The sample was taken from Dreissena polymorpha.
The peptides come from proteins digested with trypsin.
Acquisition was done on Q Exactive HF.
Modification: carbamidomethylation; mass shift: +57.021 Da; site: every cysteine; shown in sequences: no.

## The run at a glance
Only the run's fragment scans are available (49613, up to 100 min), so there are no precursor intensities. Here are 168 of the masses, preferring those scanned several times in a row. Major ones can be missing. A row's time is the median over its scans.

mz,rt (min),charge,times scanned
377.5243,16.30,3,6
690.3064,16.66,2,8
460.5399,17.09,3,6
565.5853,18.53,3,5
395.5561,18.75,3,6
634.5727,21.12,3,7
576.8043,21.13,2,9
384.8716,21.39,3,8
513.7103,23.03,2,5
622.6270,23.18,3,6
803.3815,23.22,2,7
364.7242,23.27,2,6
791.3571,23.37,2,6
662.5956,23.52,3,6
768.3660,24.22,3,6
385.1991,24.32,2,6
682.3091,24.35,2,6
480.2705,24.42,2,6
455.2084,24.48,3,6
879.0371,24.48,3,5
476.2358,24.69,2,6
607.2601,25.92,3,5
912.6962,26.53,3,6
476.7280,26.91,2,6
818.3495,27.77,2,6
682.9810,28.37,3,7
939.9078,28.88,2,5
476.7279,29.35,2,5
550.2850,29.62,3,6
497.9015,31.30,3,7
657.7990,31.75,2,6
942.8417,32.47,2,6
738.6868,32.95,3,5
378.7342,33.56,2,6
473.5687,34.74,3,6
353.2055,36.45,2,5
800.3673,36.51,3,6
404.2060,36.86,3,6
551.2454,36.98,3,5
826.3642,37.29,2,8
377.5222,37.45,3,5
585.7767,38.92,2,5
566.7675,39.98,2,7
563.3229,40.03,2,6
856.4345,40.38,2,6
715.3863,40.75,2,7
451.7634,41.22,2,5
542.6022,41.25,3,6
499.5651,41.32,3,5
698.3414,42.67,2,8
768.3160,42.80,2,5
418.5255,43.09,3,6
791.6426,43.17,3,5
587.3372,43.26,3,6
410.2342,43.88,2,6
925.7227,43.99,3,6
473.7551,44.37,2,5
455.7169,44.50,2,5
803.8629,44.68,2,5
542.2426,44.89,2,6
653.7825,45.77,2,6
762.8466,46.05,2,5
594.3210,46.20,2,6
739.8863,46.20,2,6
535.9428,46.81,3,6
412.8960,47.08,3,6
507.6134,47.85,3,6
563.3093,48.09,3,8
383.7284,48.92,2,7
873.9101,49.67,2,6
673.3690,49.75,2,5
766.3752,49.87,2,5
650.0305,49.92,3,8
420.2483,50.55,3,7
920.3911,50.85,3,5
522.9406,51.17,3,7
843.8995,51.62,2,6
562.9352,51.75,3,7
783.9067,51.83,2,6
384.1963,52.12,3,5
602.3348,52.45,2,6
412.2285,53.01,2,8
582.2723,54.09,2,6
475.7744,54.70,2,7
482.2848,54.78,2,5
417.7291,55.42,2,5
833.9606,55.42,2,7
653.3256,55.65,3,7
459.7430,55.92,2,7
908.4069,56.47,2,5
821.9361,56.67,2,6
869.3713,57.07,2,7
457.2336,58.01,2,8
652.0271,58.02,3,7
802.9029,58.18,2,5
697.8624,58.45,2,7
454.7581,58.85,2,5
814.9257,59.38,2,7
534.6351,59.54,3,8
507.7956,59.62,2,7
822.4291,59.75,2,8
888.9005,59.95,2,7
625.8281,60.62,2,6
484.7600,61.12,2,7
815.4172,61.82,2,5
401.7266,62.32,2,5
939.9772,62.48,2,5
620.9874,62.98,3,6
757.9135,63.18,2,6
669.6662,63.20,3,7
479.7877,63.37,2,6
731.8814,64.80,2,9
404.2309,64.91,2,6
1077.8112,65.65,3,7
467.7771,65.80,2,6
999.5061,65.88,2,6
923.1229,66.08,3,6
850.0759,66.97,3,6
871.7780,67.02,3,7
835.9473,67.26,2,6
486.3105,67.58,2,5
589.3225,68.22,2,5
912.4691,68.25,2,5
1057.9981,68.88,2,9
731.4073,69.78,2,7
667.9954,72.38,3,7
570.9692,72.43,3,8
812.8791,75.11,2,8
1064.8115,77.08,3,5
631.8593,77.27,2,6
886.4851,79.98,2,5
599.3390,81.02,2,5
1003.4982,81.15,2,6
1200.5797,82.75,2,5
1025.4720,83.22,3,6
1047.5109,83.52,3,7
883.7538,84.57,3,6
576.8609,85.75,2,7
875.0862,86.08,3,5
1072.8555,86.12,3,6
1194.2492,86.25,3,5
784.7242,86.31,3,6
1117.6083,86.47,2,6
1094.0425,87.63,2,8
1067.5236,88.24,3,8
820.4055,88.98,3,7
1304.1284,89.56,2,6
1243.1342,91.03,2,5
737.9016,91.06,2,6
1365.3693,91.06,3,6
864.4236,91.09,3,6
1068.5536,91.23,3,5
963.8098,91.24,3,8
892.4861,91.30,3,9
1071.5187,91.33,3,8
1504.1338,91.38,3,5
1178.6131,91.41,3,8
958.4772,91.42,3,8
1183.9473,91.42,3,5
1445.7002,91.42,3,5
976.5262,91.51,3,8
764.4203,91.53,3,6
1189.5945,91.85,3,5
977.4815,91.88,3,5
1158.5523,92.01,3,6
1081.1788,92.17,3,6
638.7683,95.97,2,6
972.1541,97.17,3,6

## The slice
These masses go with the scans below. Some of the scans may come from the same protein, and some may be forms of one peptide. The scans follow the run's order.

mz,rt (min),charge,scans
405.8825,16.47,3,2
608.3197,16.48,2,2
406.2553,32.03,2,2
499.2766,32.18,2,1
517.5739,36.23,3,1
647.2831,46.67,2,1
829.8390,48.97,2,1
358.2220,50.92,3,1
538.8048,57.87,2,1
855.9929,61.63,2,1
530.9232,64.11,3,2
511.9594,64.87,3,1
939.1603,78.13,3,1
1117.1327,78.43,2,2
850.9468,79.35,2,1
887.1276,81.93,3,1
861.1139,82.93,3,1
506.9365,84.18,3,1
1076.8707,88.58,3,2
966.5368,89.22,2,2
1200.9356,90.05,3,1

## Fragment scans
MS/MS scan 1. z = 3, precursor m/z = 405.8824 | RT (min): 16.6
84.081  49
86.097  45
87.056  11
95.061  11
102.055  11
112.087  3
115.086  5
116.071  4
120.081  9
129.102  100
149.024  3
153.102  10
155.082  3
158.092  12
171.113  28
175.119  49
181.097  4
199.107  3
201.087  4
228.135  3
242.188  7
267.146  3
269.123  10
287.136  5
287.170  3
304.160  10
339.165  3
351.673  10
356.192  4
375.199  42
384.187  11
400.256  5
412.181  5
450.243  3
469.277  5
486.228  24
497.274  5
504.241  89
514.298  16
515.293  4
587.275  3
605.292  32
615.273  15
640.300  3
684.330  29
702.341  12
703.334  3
Annotated peaks: y1 at 175.119 | y2 at 304.160 | y3 at 375.199 | y4 at 504.241 | y5 at 605.292 | y6 at 702.341 | y6²⁺ at 351.673 | b2 at 242.188 | b4 at 400.256 | b5 at 514.298 | y1-NH3 at 158.092 | y2-NH3 at 287.136 | y4-H2O at 486.228 | y5-H2O at 587.275 | y6-H2O at 684.330 | b5-NH3 at 497.274 | int(PT-CO) at 171.113 | int(PT-H2O) at 181.097 | int(PT) at 199.107 | int(EA) at 201.087 | int(KAS) at 287.170 | imm(K-NH3) at 84.081 | imm(L/I) at 86.097 | imm(N) at 87.056 | imm(E) at 102.055 | imm(R-NH3) at 112.087
Candidate sequences:
- LKASNPTEAER | confident
From: beta-N-acetylhexosaminidase (DPMN_001001, A0A9D4MGY9)

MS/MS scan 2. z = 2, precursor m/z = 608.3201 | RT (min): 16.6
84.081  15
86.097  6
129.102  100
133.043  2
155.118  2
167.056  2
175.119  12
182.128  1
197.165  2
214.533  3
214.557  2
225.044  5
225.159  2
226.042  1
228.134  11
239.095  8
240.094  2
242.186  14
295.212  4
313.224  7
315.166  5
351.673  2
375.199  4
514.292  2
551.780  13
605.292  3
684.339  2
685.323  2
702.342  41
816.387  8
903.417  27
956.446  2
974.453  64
The same neutral mass as scan 1, at another charge and at about the same time. Shared peaks include that scan's b2, y1, y3, y5, y6 and y6²⁺.
Annotated peaks: y1 at 175.119 | y3 at 375.199 | y5 at 605.292 | y6 at 702.342 | y6²⁺ at 351.673 | y7 at 816.387 | y8 at 903.417 | y9 at 974.453 | y10²⁺ at 551.780 | b2 at 242.186 | b3 at 313.224 | y9-H2O at 956.446 | b2-NH3 at 225.159 | b3-H2O at 295.212 | imm(K-NH3) at 84.081 | imm(L/I) at 86.097
Candidate sequences:
- LKASNPTEAER | confident
From: beta-N-acetylhexosaminidase (DPMN_001001, A0A9D4MGY9)

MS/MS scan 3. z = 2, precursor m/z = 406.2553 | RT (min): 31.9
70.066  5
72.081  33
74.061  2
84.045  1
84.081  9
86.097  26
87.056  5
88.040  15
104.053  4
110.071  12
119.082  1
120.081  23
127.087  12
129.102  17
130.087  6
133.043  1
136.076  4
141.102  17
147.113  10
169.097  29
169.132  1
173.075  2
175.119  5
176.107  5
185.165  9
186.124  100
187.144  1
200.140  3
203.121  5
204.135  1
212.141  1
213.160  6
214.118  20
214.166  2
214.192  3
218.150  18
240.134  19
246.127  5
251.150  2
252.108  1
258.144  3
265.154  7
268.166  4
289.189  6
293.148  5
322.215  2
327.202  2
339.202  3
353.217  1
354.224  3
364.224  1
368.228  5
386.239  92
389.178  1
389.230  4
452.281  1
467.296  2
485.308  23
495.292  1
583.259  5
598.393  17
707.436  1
Annotated peaks: y1 at 147.113 | y2 at 218.150 | y3 at 289.189 | y4 at 386.239 | y5 at 485.308 | y6 at 598.393 | b2 at 214.118 | b3 at 327.202 | y1-H2O at 129.102 | y1-NH3 at 130.087 | y2-H2O at 200.140 | y4-H2O at 368.228 | a1 at 87.056 | a2 at 186.124 | int(PA-CO) at 141.102 | int(PA) at 169.097 | int(VI-CO) at 185.165 | int(VI) at 213.160 | int(PAA) at 240.134 | int(VPA) at 268.166 | int(VPAA) at 339.202 | imm(P) at 70.066 | imm(V) at 72.081 | imm(K-NH3) at 84.081 | imm(L/I) at 86.097
Candidate sequences:
- NVIVPAAK | confident
From: beta-N-acetylhexosaminidase (DPMN_001001, A0A9D4MGY9)

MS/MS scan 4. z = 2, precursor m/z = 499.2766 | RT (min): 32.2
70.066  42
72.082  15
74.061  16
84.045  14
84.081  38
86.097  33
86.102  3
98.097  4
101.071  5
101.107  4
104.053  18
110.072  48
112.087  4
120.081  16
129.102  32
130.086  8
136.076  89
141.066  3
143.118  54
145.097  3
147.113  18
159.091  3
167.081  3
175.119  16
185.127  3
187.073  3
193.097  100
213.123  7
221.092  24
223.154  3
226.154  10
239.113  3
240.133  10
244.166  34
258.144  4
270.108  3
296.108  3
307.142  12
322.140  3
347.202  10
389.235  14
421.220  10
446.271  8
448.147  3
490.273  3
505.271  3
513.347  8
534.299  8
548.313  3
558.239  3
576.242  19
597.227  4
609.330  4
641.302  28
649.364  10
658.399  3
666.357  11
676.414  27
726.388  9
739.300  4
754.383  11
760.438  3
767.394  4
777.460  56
Annotated peaks: y1 at 147.113 | y2 at 244.166 | y4 at 513.347 | y5 at 676.414 | y6 at 777.460 | y6²⁺ at 389.235 | b2 at 221.092 | b3 at 322.140 | b5 at 641.302 | b6 at 754.383 | y1-H2O at 129.102 | y1-NH3 at 130.086 | y2-H2O at 226.154 | y6-NH3 at 760.438 | a2 at 193.097 | a6 at 726.388 | prec-H2O²⁺ at 490.273 | int(TYR) at 421.220 | int(TYRI) at 534.299 | imm(P) at 70.066 | imm(T) at 74.061 | imm(K-NH3) at 84.081 | imm(L/I) at 86.097 | imm(K) at 101.107 | imm(R-NH3) at 112.087 | imm(Y) at 136.076
Candidate sequences:
- GYTYRIPK | confident
From: beta-N-acetylhexosaminidase (DPMN_001001, A0A9D4MGY9)
Likely interfering peptide: HTDDQMTGYVATR/3 at m/z 498.89, with y1 at 175.119 | b2 at 239.113 | y3 at 347.202 | y4 at 446.271 | b5 at 597.227 | y5 at 609.330 | y6 at 666.357

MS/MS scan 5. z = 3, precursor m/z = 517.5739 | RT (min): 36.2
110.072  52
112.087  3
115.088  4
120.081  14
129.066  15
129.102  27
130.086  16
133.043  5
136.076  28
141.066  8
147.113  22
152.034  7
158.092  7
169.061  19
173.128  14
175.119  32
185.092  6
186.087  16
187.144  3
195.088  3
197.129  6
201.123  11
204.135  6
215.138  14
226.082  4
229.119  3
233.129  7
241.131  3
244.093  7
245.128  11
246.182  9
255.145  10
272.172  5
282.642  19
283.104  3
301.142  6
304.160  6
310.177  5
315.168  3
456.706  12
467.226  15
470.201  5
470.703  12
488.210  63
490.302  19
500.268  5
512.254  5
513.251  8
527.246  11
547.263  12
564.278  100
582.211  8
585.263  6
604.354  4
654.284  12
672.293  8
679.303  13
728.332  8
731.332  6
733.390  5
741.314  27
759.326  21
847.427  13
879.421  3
Annotated peaks: y1 at 175.119 | y2 at 304.160 | y3 at 467.226 | y4 at 564.278 | y4²⁺ at 282.642 | y5 at 679.303 | y7 at 879.421 | b4 at 488.210 | b5 at 585.263 | b6 at 672.293 | b7 at 759.326 | y1-NH3 at 158.092 | b2-NH3 at 241.131 | b4-H2O at 470.201 | b6-H2O at 654.284 | b7-H2O at 741.314 | a7 at 731.332 | int(SI-CO) at 173.128 | int(PS) at 185.092 | int(SI) at 201.123 | int(ID) at 229.119 | imm(R-NH3) at 112.087 | imm(Y) at 136.076
Candidate sequences:
- TRDDPSSIDPYER | confident
From: beta-N-acetylhexosaminidase (DPMN_001001, A0A9D4MGY9)

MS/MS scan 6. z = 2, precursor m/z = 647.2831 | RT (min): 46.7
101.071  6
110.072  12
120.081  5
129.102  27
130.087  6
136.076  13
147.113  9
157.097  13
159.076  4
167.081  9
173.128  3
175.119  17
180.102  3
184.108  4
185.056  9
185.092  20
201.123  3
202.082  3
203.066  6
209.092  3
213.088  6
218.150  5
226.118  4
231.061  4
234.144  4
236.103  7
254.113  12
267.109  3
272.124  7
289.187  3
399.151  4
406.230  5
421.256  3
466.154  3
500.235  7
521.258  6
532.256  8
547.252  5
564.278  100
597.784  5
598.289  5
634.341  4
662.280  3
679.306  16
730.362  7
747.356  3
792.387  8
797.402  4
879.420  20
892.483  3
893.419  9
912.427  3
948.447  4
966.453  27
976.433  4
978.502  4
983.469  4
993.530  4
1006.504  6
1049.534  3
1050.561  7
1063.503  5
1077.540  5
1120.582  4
Compared with scan 5, the neutral mass is about 257.15 Da lighter. The peaks in common include that scan's y1, y4, y5 and y7. Shifted by that mass: scan 5's b4 to 231.061 (b2 here).
Annotated peaks: y1 at 175.119 | y4 at 564.278 | y5 at 679.306 | y6 at 792.387 | y7 at 879.420 | y8 at 966.453 | y9 at 1063.503 | y9²⁺ at 532.256 | b2 at 231.061 | y4-NH3 at 547.252 | y5-NH3 at 662.280 | y8-H2O at 948.447 | a2 at 203.066 | int(PS-CO) at 157.097 | int(PS-H2O) at 167.081 | int(SI-CO) at 173.128 | int(PS) at 185.092 | int(SI) at 201.123 | int(DP) at 213.088 | int(PSS-H2O) at 254.113 | int(PSS) at 272.124 | int(PSSID) at 500.235 | imm(Y) at 136.076
Candidate sequences:
- DDPSSIDPYER | confident
From: beta-N-acetylhexosaminidase (DPMN_001001, A0A9D4MGY9)
Likely interfering peptide: MRLEAEYLAAK/2 at m/z 647.85, with y1 at 147.113 | y2 at 218.150 | y3 at 289.187 | b7 at 893.419 | b8 at 1006.504 | b9 at 1077.540

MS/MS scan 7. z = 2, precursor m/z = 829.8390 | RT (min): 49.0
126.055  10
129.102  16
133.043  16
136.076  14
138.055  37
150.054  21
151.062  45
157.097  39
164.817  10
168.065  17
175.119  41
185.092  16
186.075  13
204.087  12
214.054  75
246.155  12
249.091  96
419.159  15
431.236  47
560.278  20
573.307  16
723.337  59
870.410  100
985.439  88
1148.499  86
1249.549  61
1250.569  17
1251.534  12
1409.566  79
Annotated peaks: nothing assigned
Candidate sequences: unidentified

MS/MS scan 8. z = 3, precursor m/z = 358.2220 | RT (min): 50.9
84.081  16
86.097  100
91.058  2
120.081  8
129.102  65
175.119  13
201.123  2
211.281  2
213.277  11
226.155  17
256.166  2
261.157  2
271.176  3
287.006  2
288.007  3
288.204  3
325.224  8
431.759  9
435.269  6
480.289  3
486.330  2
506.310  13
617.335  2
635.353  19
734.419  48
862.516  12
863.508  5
Annotated peaks: y1 at 175.119 | y2 at 288.204 | y3 at 435.269 | y4 at 506.310 | y5 at 635.353 | y6 at 734.419 | y7 at 862.516 | y7²⁺ at 431.759 | y8²⁺ at 480.289 | y2-NH3 at 271.176 | y5-H2O at 617.335 | int(PK) at 226.155 | int(PKV) at 325.224 | imm(K-NH3) at 84.081 | imm(L/I) at 86.097 | imm(F) at 120.081
Candidate sequences:
- IPKVEAFIR | confident
From: beta-N-acetylhexosaminidase (DPMN_001001, A0A9D4MGY9)

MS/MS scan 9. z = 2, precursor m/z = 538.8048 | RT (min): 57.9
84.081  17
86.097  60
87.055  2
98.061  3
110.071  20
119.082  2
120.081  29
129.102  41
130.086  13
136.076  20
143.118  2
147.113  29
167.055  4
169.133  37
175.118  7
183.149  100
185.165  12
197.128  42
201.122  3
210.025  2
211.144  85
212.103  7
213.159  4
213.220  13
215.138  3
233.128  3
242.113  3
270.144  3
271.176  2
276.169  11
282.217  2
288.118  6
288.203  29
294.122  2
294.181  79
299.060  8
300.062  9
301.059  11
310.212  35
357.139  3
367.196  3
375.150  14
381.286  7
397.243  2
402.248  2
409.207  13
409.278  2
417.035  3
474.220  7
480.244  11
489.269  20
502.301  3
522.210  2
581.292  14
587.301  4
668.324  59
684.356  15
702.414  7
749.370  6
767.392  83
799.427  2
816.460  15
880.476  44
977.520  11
Annotated peaks: y1 at 147.113 | y2 at 294.181 | y3 at 409.207 | y4 at 480.244 | y5 at 581.292 | y6 at 668.324 | y7 at 767.392 | y8 at 880.476 | y9 at 977.520 | y9²⁺ at 489.269 | b2 at 197.128 | b3 at 310.212 | b4 at 409.278 | y1-H2O at 129.102 | y1-NH3 at 130.086 | y2-H2O at 276.169 | a2 at 169.133 | a3 at 282.217 | a4 at 381.286 | int(PL-CO) at 183.149 | int(LV-CO) at 185.165 | int(PL) at 211.144 | int(LV) at 213.159 | int(TAD) at 288.118 | int(STAD) at 375.150 | int(PLVS) at 397.243 | imm(K-NH3) at 84.081 | imm(L/I) at 86.097 | imm(F) at 120.081
Candidate sequences:
- VPLVSTADFK | confident
From: beta-N-acetylhexosaminidase (DPMN_001001, A0A9D4MGY9)

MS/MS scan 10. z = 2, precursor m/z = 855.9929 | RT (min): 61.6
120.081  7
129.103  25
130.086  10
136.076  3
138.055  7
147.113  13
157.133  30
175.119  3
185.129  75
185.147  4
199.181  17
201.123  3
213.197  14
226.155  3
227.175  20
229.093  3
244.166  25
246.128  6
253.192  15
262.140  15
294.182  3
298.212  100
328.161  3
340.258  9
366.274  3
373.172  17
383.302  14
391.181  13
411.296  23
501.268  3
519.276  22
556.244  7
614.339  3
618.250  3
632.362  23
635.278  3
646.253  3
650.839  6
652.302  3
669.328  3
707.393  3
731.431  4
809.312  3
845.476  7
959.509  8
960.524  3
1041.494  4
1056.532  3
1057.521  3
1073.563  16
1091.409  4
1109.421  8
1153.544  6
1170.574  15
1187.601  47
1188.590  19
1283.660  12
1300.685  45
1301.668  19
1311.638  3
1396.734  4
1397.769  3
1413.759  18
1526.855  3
Annotated peaks: y1 at 147.113 | y2 at 262.140 | y3 at 391.181 | y4 at 519.276 | y5 at 632.362 | y6 at 731.431 | y7 at 845.476 | y8 at 959.509 | y9 at 1073.563 | y10 at 1187.601 | y11 at 1300.685 | y12 at 1413.759 | y12²⁺ at 707.393 | y13 at 1526.855 | b2 at 185.129 | b3 at 298.212 | b4 at 411.296 | y1-H2O at 129.103 | y1-NH3 at 130.086 | y3-H2O at 373.172 | y4-H2O at 501.268 | y9-NH3 at 1056.532 | y10-NH3 at 1170.574 | y11-NH3 at 1283.660 | y12-NH3 at 1396.734 | a2 at 157.133 | a4 at 383.302 | int(LL-CO) at 199.181 | int(LL) at 227.175 | int(NN) at 229.093 | int(NNV) at 328.161 | int(LLL) at 340.258
Candidate sequences:
- ALLLLNNNNVLKEDK | leaning

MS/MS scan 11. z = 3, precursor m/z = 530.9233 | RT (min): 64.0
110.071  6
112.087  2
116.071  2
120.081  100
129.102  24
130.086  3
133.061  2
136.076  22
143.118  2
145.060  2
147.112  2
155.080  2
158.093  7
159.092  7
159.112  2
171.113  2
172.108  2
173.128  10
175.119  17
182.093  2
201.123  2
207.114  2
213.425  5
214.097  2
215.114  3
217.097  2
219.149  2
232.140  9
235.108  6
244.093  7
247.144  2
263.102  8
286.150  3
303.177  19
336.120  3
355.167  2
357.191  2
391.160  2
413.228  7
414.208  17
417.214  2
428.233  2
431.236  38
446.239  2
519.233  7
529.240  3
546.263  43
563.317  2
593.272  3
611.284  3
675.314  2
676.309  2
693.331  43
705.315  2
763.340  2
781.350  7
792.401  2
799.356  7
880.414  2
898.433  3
Annotated peaks: y1 at 175.119 | y2 at 232.140 | y3 at 303.177 | y4 at 431.236 | y5 at 546.263 | y6 at 693.331 | y7 at 792.401 | b3 at 336.120 | b5 at 611.284 | b7 at 799.356 | b8 at 898.433 | y1-NH3 at 158.093 | y2-NH3 at 215.114 | y3-NH3 at 286.150 | y4-H2O at 413.228 | y4-NH3 at 414.208 | y5-NH3 at 529.240 | y6-H2O at 675.314 | y6-NH3 at 676.309 | b5-H2O at 593.272 | b7-H2O at 781.350 | b8-H2O at 880.414 | a2 at 145.060 | int(VF-CO) at 219.149 | int(FD-CO) at 235.108 | int(DQ) at 244.093 | int(VF) at 247.144 | int(FD) at 263.102 | int(FDQ) at 391.160 | imm(R-NH3) at 112.087 | imm(F) at 120.081 | imm(Y) at 136.076
Candidate sequences:
- DGYKFTSVFDQAGR | confident
From: beta-N-acetylhexosaminidase (DPMN_001001, A0A9D4MGY9)

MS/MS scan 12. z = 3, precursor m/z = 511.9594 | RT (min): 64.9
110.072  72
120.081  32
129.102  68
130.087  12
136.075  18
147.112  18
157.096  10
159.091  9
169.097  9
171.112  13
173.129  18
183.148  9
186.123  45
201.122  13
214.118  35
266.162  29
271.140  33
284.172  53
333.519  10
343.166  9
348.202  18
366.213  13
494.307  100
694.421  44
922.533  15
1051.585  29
Annotated peaks: y1 at 147.112 | y2 at 284.172 | y4 at 494.307 | y6 at 694.421 | y8 at 922.533 | y9 at 1051.585 | b2 at 171.112 | y1-H2O at 129.102 | y1-NH3 at 130.087 | y2-H2O at 266.162 | b4-H2O at 366.213 | int(GV) at 157.096 | int(SL-CO) at 173.129 | int(VN-CO) at 186.123 | int(SL) at 201.122 | int(VN) at 214.118 | int(GVN) at 271.140 | int(PLH) at 348.202 | imm(H) at 110.072
Candidate sequences:
- LGVNVEEVSLPLHK | confident
From: Amidase domain-containing protein (DPMN_010355, A0A9D4S0W2)

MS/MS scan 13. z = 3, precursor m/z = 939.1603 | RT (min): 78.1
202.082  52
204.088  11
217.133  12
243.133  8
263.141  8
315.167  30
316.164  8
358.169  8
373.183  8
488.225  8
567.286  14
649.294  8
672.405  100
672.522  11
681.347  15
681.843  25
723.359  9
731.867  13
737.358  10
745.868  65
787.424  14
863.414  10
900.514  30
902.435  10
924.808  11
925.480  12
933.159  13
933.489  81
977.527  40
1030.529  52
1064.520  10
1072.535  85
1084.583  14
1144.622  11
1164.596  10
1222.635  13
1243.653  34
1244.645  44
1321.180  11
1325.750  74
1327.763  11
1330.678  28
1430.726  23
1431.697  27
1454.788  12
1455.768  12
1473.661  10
Annotated peaks: y6 at 672.405 | y7 at 787.424 | y8 at 900.514 | y12 at 1325.750 | y13 at 1454.788 | b3 at 373.183 | b5 at 649.294 | b9²⁺ at 567.286 | b11²⁺ at 681.347 | b12²⁺ at 745.868 | b18²⁺ at 1072.535 | b20²⁺ at 1164.596 | b23²⁺ at 1321.180 | y3-NH3 at 358.169 | b12-NH3²⁺ at 737.358 | prec-H2O³⁺ at 933.159 | prec-NH3³⁺ at 933.489
Candidate sequences:
- RSEFENTLRVEEPNTLIDLALAER | fairly confident
From: beta-N-acetylhexosaminidase (DPMN_001001, A0A9D4MGY9)

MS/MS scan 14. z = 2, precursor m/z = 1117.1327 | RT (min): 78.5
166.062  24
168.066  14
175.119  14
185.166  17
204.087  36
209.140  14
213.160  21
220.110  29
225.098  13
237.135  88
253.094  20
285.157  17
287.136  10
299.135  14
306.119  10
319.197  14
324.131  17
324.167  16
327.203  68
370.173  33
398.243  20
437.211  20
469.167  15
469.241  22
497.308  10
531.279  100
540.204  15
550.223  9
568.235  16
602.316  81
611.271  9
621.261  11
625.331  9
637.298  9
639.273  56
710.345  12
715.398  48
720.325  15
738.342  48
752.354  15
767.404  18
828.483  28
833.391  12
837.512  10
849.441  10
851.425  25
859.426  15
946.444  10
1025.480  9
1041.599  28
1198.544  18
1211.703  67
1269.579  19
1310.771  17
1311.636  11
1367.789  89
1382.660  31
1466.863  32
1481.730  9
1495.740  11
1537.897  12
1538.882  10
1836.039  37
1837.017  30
Annotated peaks: y3 at 319.197 | y5 at 531.279 | y6 at 602.316 | y7 at 715.398 | y8 at 828.483 | y10 at 1041.599 | y12 at 1211.703 | y13 at 1310.771 | y14 at 1367.789 | y15 at 1466.863 | y16 at 1537.897 | y19 at 1836.039 | b2 at 213.160 | b3 at 327.203 | b4 at 398.243 | b8 at 767.404 | b9-NH3 at 849.441 | a2 at 185.166 | int(VNA) at 285.157 | int(PSN) at 299.135 | int(NAPS) at 370.173 | int(PSNAV) at 469.241
Candidate sequences:
- IVNAPSNAVGVGINVIIAPDATK | confident
From: beta-N-acetylhexosaminidase (DPMN_001001, A0A9D4MGY9)

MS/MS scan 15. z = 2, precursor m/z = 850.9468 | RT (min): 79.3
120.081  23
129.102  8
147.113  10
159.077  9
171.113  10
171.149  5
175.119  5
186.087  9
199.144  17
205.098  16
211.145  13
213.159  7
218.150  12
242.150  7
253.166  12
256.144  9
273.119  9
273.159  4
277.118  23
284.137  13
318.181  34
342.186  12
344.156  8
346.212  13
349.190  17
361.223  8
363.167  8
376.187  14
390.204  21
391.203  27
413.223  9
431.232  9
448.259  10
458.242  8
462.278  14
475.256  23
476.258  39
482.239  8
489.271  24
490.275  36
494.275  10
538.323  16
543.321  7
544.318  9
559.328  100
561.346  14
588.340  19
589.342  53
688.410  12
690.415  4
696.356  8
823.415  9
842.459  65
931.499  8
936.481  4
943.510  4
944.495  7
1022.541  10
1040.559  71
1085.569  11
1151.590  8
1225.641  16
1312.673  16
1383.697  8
Annotated peaks: y1 at 147.113 | y2 at 218.150 | y3 at 349.190 | y4 at 462.278 | y5 at 559.328 | y7 at 842.459 | y8 at 943.510 | y9 at 1040.559 | y11 at 1225.641 | y12 at 1312.673 | y13 at 1383.697 | b2 at 205.098 | b3 at 318.181 | y1-H2O at 129.102 | y9-H2O at 1022.541 | y10-NH3 at 1151.590 | b5-H2O at 458.242 | int(AS) at 159.077 | int(GI) at 171.113 | int(GQ) at 186.087 | int(PL) at 211.145 | int(GIA) at 242.150 | int(PW-CO) at 256.144 | int(SGQ) at 273.119 | int(PW) at 284.137 | int(PLM) at 342.186 | int(ASGQ) at 344.156 | int(PLMA) at 413.223 | int(PTPW) at 482.239 | int(PWPL) at 494.275 | int(PWPLMA) at 696.356 | imm(F) at 120.081
Candidate sequences:
- FGIASGQPTPWPLMAK | confident
From: beta-N-acetylhexosaminidase (DPMN_001001, A0A9D4MGY9)

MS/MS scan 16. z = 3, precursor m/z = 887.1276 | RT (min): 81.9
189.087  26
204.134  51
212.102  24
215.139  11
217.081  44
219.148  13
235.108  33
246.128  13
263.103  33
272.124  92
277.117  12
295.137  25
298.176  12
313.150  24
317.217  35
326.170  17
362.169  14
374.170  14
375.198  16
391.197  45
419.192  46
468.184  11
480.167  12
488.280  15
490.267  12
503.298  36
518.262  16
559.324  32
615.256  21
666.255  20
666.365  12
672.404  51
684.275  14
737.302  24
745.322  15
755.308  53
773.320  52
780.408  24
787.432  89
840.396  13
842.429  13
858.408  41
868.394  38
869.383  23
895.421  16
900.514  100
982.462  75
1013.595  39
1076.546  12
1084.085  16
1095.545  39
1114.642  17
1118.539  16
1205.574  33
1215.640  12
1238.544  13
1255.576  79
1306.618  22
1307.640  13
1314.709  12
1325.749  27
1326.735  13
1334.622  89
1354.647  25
Compared with scan 13, the neutral mass is about 156.10 Da lighter. The peaks in common include scan 13's y6, y7, y8 and y12. Moved by the same mass: scan 13's b3 to 217.081 (b2 here).
Annotated peaks: y3 at 375.198 | y4 at 488.280 | y5 at 559.324 | y6 at 672.404 | y7 at 787.432 | y8 at 900.514 | y9 at 1013.595 | y10 at 1114.642 | y12 at 1325.749 | y19²⁺ at 1084.085 | b2 at 217.081 | b9 at 1076.546 | b10 at 1205.574 | b11 at 1334.622 | a2 at 189.087 | a11 at 1306.618 | int(PNT-H2O) at 295.137 | int(PNT) at 313.150
Candidate sequences:
- SEFENTLRVEEPNTLIDLALAER | confident
From: beta-N-acetylhexosaminidase (DPMN_001001, A0A9D4MGY9)

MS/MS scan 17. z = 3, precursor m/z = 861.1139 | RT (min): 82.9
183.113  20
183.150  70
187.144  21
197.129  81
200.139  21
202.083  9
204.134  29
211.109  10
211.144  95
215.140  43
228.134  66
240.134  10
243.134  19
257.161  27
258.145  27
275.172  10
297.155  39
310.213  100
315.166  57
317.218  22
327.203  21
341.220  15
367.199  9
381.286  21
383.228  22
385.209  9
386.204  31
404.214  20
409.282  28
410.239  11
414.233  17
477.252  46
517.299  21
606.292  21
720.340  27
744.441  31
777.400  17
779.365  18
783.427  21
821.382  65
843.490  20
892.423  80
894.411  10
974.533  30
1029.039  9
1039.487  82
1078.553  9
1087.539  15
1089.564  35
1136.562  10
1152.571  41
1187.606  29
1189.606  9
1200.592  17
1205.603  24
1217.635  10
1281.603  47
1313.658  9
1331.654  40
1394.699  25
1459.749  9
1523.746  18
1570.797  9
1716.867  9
Relative to scan 9, the neutral mass is about 1504.72 Da heavier. Recurring here: that scan's b2, b3 and b4.
Annotated peaks: y2 at 204.134 | y3 at 317.218 | y4 at 477.252 | y5 at 606.292 | y6 at 720.340 | y7 at 821.382 | y8 at 892.423 | y9 at 1039.487 | y10 at 1152.571 | y11 at 1281.603 | y12 at 1394.699 | y13 at 1523.746 | y20²⁺ at 1136.562 | b2 at 197.129 | b3 at 310.213 | b4 at 409.282 | b8 at 783.427 | b21²⁺ at 1189.606 | a4 at 381.286 | int(PL-CO) at 183.150 | int(PL) at 211.144 | int(EI-CO) at 215.140 | int(KE-H2O) at 240.134 | int(EI) at 243.134 | int(KE) at 258.145
Candidate sequences:
- VPLVSTADFKEIELFATNECLGK | confident
From: beta-N-acetylhexosaminidase (DPMN_001001, A0A9D4MGY9)

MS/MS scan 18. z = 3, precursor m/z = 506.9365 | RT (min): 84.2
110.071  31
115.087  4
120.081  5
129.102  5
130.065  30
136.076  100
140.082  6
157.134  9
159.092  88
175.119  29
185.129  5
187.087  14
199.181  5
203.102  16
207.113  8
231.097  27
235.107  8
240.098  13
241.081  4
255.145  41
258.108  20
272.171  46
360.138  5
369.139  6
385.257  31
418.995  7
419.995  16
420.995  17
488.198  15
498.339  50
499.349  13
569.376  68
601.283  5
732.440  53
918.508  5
Annotated peaks: y1 at 175.119 | y2 at 272.171 | y3 at 385.257 | y4 at 498.339 | y5 at 569.376 | y6 at 732.440 | b2 at 231.097 | b3 at 360.138 | b4 at 488.198 | b5 at 601.283 | y2-NH3 at 255.145 | a2 at 203.102 | int(AL-CO) at 157.134 | int(AL) at 185.129 | int(YA-CO) at 207.113 | int(YA) at 235.107 | int(EQ-H2O) at 240.098 | int(EQ) at 258.108 | imm(Y) at 136.076 | imm(W) at 159.092
Candidate sequences:
- TEEQLWYALLPR | confident
From: beta-N-acetylhexosaminidase (DPMN_001001, A0A9D4MGY9)

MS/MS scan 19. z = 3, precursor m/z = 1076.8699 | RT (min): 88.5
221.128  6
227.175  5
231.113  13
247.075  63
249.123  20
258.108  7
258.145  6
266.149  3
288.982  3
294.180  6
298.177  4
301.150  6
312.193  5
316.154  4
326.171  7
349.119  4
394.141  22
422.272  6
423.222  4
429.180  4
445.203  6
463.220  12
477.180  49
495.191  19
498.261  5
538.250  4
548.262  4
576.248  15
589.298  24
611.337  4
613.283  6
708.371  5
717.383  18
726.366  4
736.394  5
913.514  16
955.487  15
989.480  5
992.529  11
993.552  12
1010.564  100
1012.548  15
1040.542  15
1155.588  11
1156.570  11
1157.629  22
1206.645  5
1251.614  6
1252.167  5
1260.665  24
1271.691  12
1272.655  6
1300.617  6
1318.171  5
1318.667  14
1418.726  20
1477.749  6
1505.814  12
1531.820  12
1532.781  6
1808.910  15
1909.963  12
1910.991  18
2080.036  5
Annotated peaks: y5 at 589.298 | y6 at 717.383 | y8 at 913.514 | y9 at 1010.564 | y10 at 1157.629 | y11 at 1271.691 | y12 at 1418.726 | y13 at 1531.820 | y16 at 1808.910 | y17 at 1909.963 | y17²⁺ at 955.487 | y19²⁺ at 1040.542 | y21²⁺ at 1155.588 | y23²⁺ at 1260.665 | y24²⁺ at 1318.171 | b2 at 247.075 | b3 at 394.141 | b4 at 495.191 | y2-NH3 at 258.145 | y9-NH3 at 993.552 | y23-NH3²⁺ at 1252.167 | b4-H2O at 477.180 | b5-H2O at 576.248 | int(FT-CO) at 221.128 | int(FT-H2O) at 231.113 | int(FT) at 249.123 | int(QE) at 258.108 | int(PPV) at 294.180 | int(PIT) at 312.193 | int(DPI) at 326.171 | int(PPVK) at 422.272 | int(FTVD) at 463.220 | int(PITEGI) at 611.337 | y24²⁺ M+1 at 1318.667
Candidate sequences:
- DMFTVDPITEGITGGYLFNFPPVKGQEQK | confident
From: beta-N-acetylhexosaminidase (DPMN_001001, A0A9D4MGY9)

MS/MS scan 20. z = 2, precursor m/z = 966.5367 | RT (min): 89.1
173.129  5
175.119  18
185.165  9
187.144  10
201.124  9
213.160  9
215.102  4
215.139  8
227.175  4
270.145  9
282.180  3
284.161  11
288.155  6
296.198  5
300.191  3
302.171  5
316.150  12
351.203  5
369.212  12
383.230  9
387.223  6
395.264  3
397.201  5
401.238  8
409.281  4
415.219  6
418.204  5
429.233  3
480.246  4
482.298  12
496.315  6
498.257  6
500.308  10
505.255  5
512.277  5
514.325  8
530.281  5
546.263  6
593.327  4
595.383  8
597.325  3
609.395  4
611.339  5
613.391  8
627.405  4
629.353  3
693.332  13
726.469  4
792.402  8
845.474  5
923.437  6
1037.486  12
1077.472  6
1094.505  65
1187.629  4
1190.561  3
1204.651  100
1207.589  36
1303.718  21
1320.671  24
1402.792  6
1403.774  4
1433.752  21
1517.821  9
Annotated peaks: y1 at 175.119 | y4 at 505.255 | y7 at 845.474 | y10 at 1204.651 | y11 at 1303.718 | y12 at 1402.792 | y13 at 1517.821 | b2 at 215.139 | b3 at 302.171 | b5 at 530.281 | b6 at 629.353 | y10-NH3 at 1187.629 | b3-H2O at 284.161 | b5-H2O at 512.277 | b6-H2O at 611.339 | a2 at 187.144 | int(VVP) at 296.198 | int(SID) at 316.150 | int(SIDV) at 415.219 | int(LSID) at 429.233
Candidate sequences:
- TLSIDVVPYVNLIGCLR | confident
From: beta-N-acetylhexosaminidase (DPMN_001001, A0A9D4MGY9)

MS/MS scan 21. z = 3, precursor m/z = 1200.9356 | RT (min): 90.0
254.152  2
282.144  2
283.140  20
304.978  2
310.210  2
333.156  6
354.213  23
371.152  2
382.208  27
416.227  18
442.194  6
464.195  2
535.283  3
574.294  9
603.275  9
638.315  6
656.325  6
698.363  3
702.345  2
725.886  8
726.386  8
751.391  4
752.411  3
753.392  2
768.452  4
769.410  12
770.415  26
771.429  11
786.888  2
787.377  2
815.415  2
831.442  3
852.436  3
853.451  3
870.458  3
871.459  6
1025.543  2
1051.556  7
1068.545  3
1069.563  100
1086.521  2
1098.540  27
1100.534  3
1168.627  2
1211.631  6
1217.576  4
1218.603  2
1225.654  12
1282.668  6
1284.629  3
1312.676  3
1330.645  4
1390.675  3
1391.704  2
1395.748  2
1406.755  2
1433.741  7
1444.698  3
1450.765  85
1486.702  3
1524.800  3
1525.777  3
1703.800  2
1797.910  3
Annotated peaks: nothing assigned
Candidate sequences: unknown

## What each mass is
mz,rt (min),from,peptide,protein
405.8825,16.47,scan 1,LKASNPTEAER,beta-N-acetylhexosaminidase (A0A9D4MGY9)
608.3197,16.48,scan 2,LKASNPTEAER,beta-N-acetylhexosaminidase (A0A9D4MGY9)
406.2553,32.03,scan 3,NVIVPAAK,beta-N-acetylhexosaminidase (A0A9D4MGY9)
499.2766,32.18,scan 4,GYTYRIPK,beta-N-acetylhexosaminidase (A0A9D4MGY9)
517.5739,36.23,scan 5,TRDDPSSIDPYER,beta-N-acetylhexosaminidase (A0A9D4MGY9)
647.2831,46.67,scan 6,DDPSSIDPYER,beta-N-acetylhexosaminidase (A0A9D4MGY9)
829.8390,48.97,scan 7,unassigned,-
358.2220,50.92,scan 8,IPKVEAFIR,beta-N-acetylhexosaminidase (A0A9D4MGY9)
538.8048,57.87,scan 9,VPLVSTADFK,beta-N-acetylhexosaminidase (A0A9D4MGY9)
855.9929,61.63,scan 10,ALLLLNNNNVLKEDK (uncertain),-
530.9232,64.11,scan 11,DGYKFTSVFDQAGR,beta-N-acetylhexosaminidase (A0A9D4MGY9)
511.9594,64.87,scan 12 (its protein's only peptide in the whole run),LGVNVEEVSLPLHK,Amidase domain-containing protein (A0A9D4S0W2) (rests on one peptide)
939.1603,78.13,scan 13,RSEFENTLRVEEPNTLIDLALAER,beta-N-acetylhexosaminidase (A0A9D4MGY9)
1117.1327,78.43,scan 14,IVNAPSNAVGVGINVIIAPDATK,beta-N-acetylhexosaminidase (A0A9D4MGY9)
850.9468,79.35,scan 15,FGIASGQPTPWPLMAK,beta-N-acetylhexosaminidase (A0A9D4MGY9)
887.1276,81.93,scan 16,SEFENTLRVEEPNTLIDLALAER,beta-N-acetylhexosaminidase (A0A9D4MGY9)
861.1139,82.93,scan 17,VPLVSTADFKEIELFATNECLGK,beta-N-acetylhexosaminidase (A0A9D4MGY9)
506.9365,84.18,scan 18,TEEQLWYALLPR,beta-N-acetylhexosaminidase (A0A9D4MGY9)
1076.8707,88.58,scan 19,DMFTVDPITEGITGGYLFNFPPVKGQEQK,beta-N-acetylhexosaminidase (A0A9D4MGY9)
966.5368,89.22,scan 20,TLSIDVVPYVNLIGCLR,beta-N-acetylhexosaminidase (A0A9D4MGY9)
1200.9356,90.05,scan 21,unassigned,-

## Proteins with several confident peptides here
- Scans 1, 2, 3, 4, 5, 6, 8, 9, 11, 13, 14, 15, 16, 17, 18, 19 and 20: 16 peptides of beta-N-acetylhexosaminidase (DPMN_001001, A0A9D4MGY9). These scans cover residues 183-195, 211-218, 269-291, 294-307, 394-416, 454-470, 483-493, 788-799, 810-833, 861-890 and 913-941 of its 995 residues.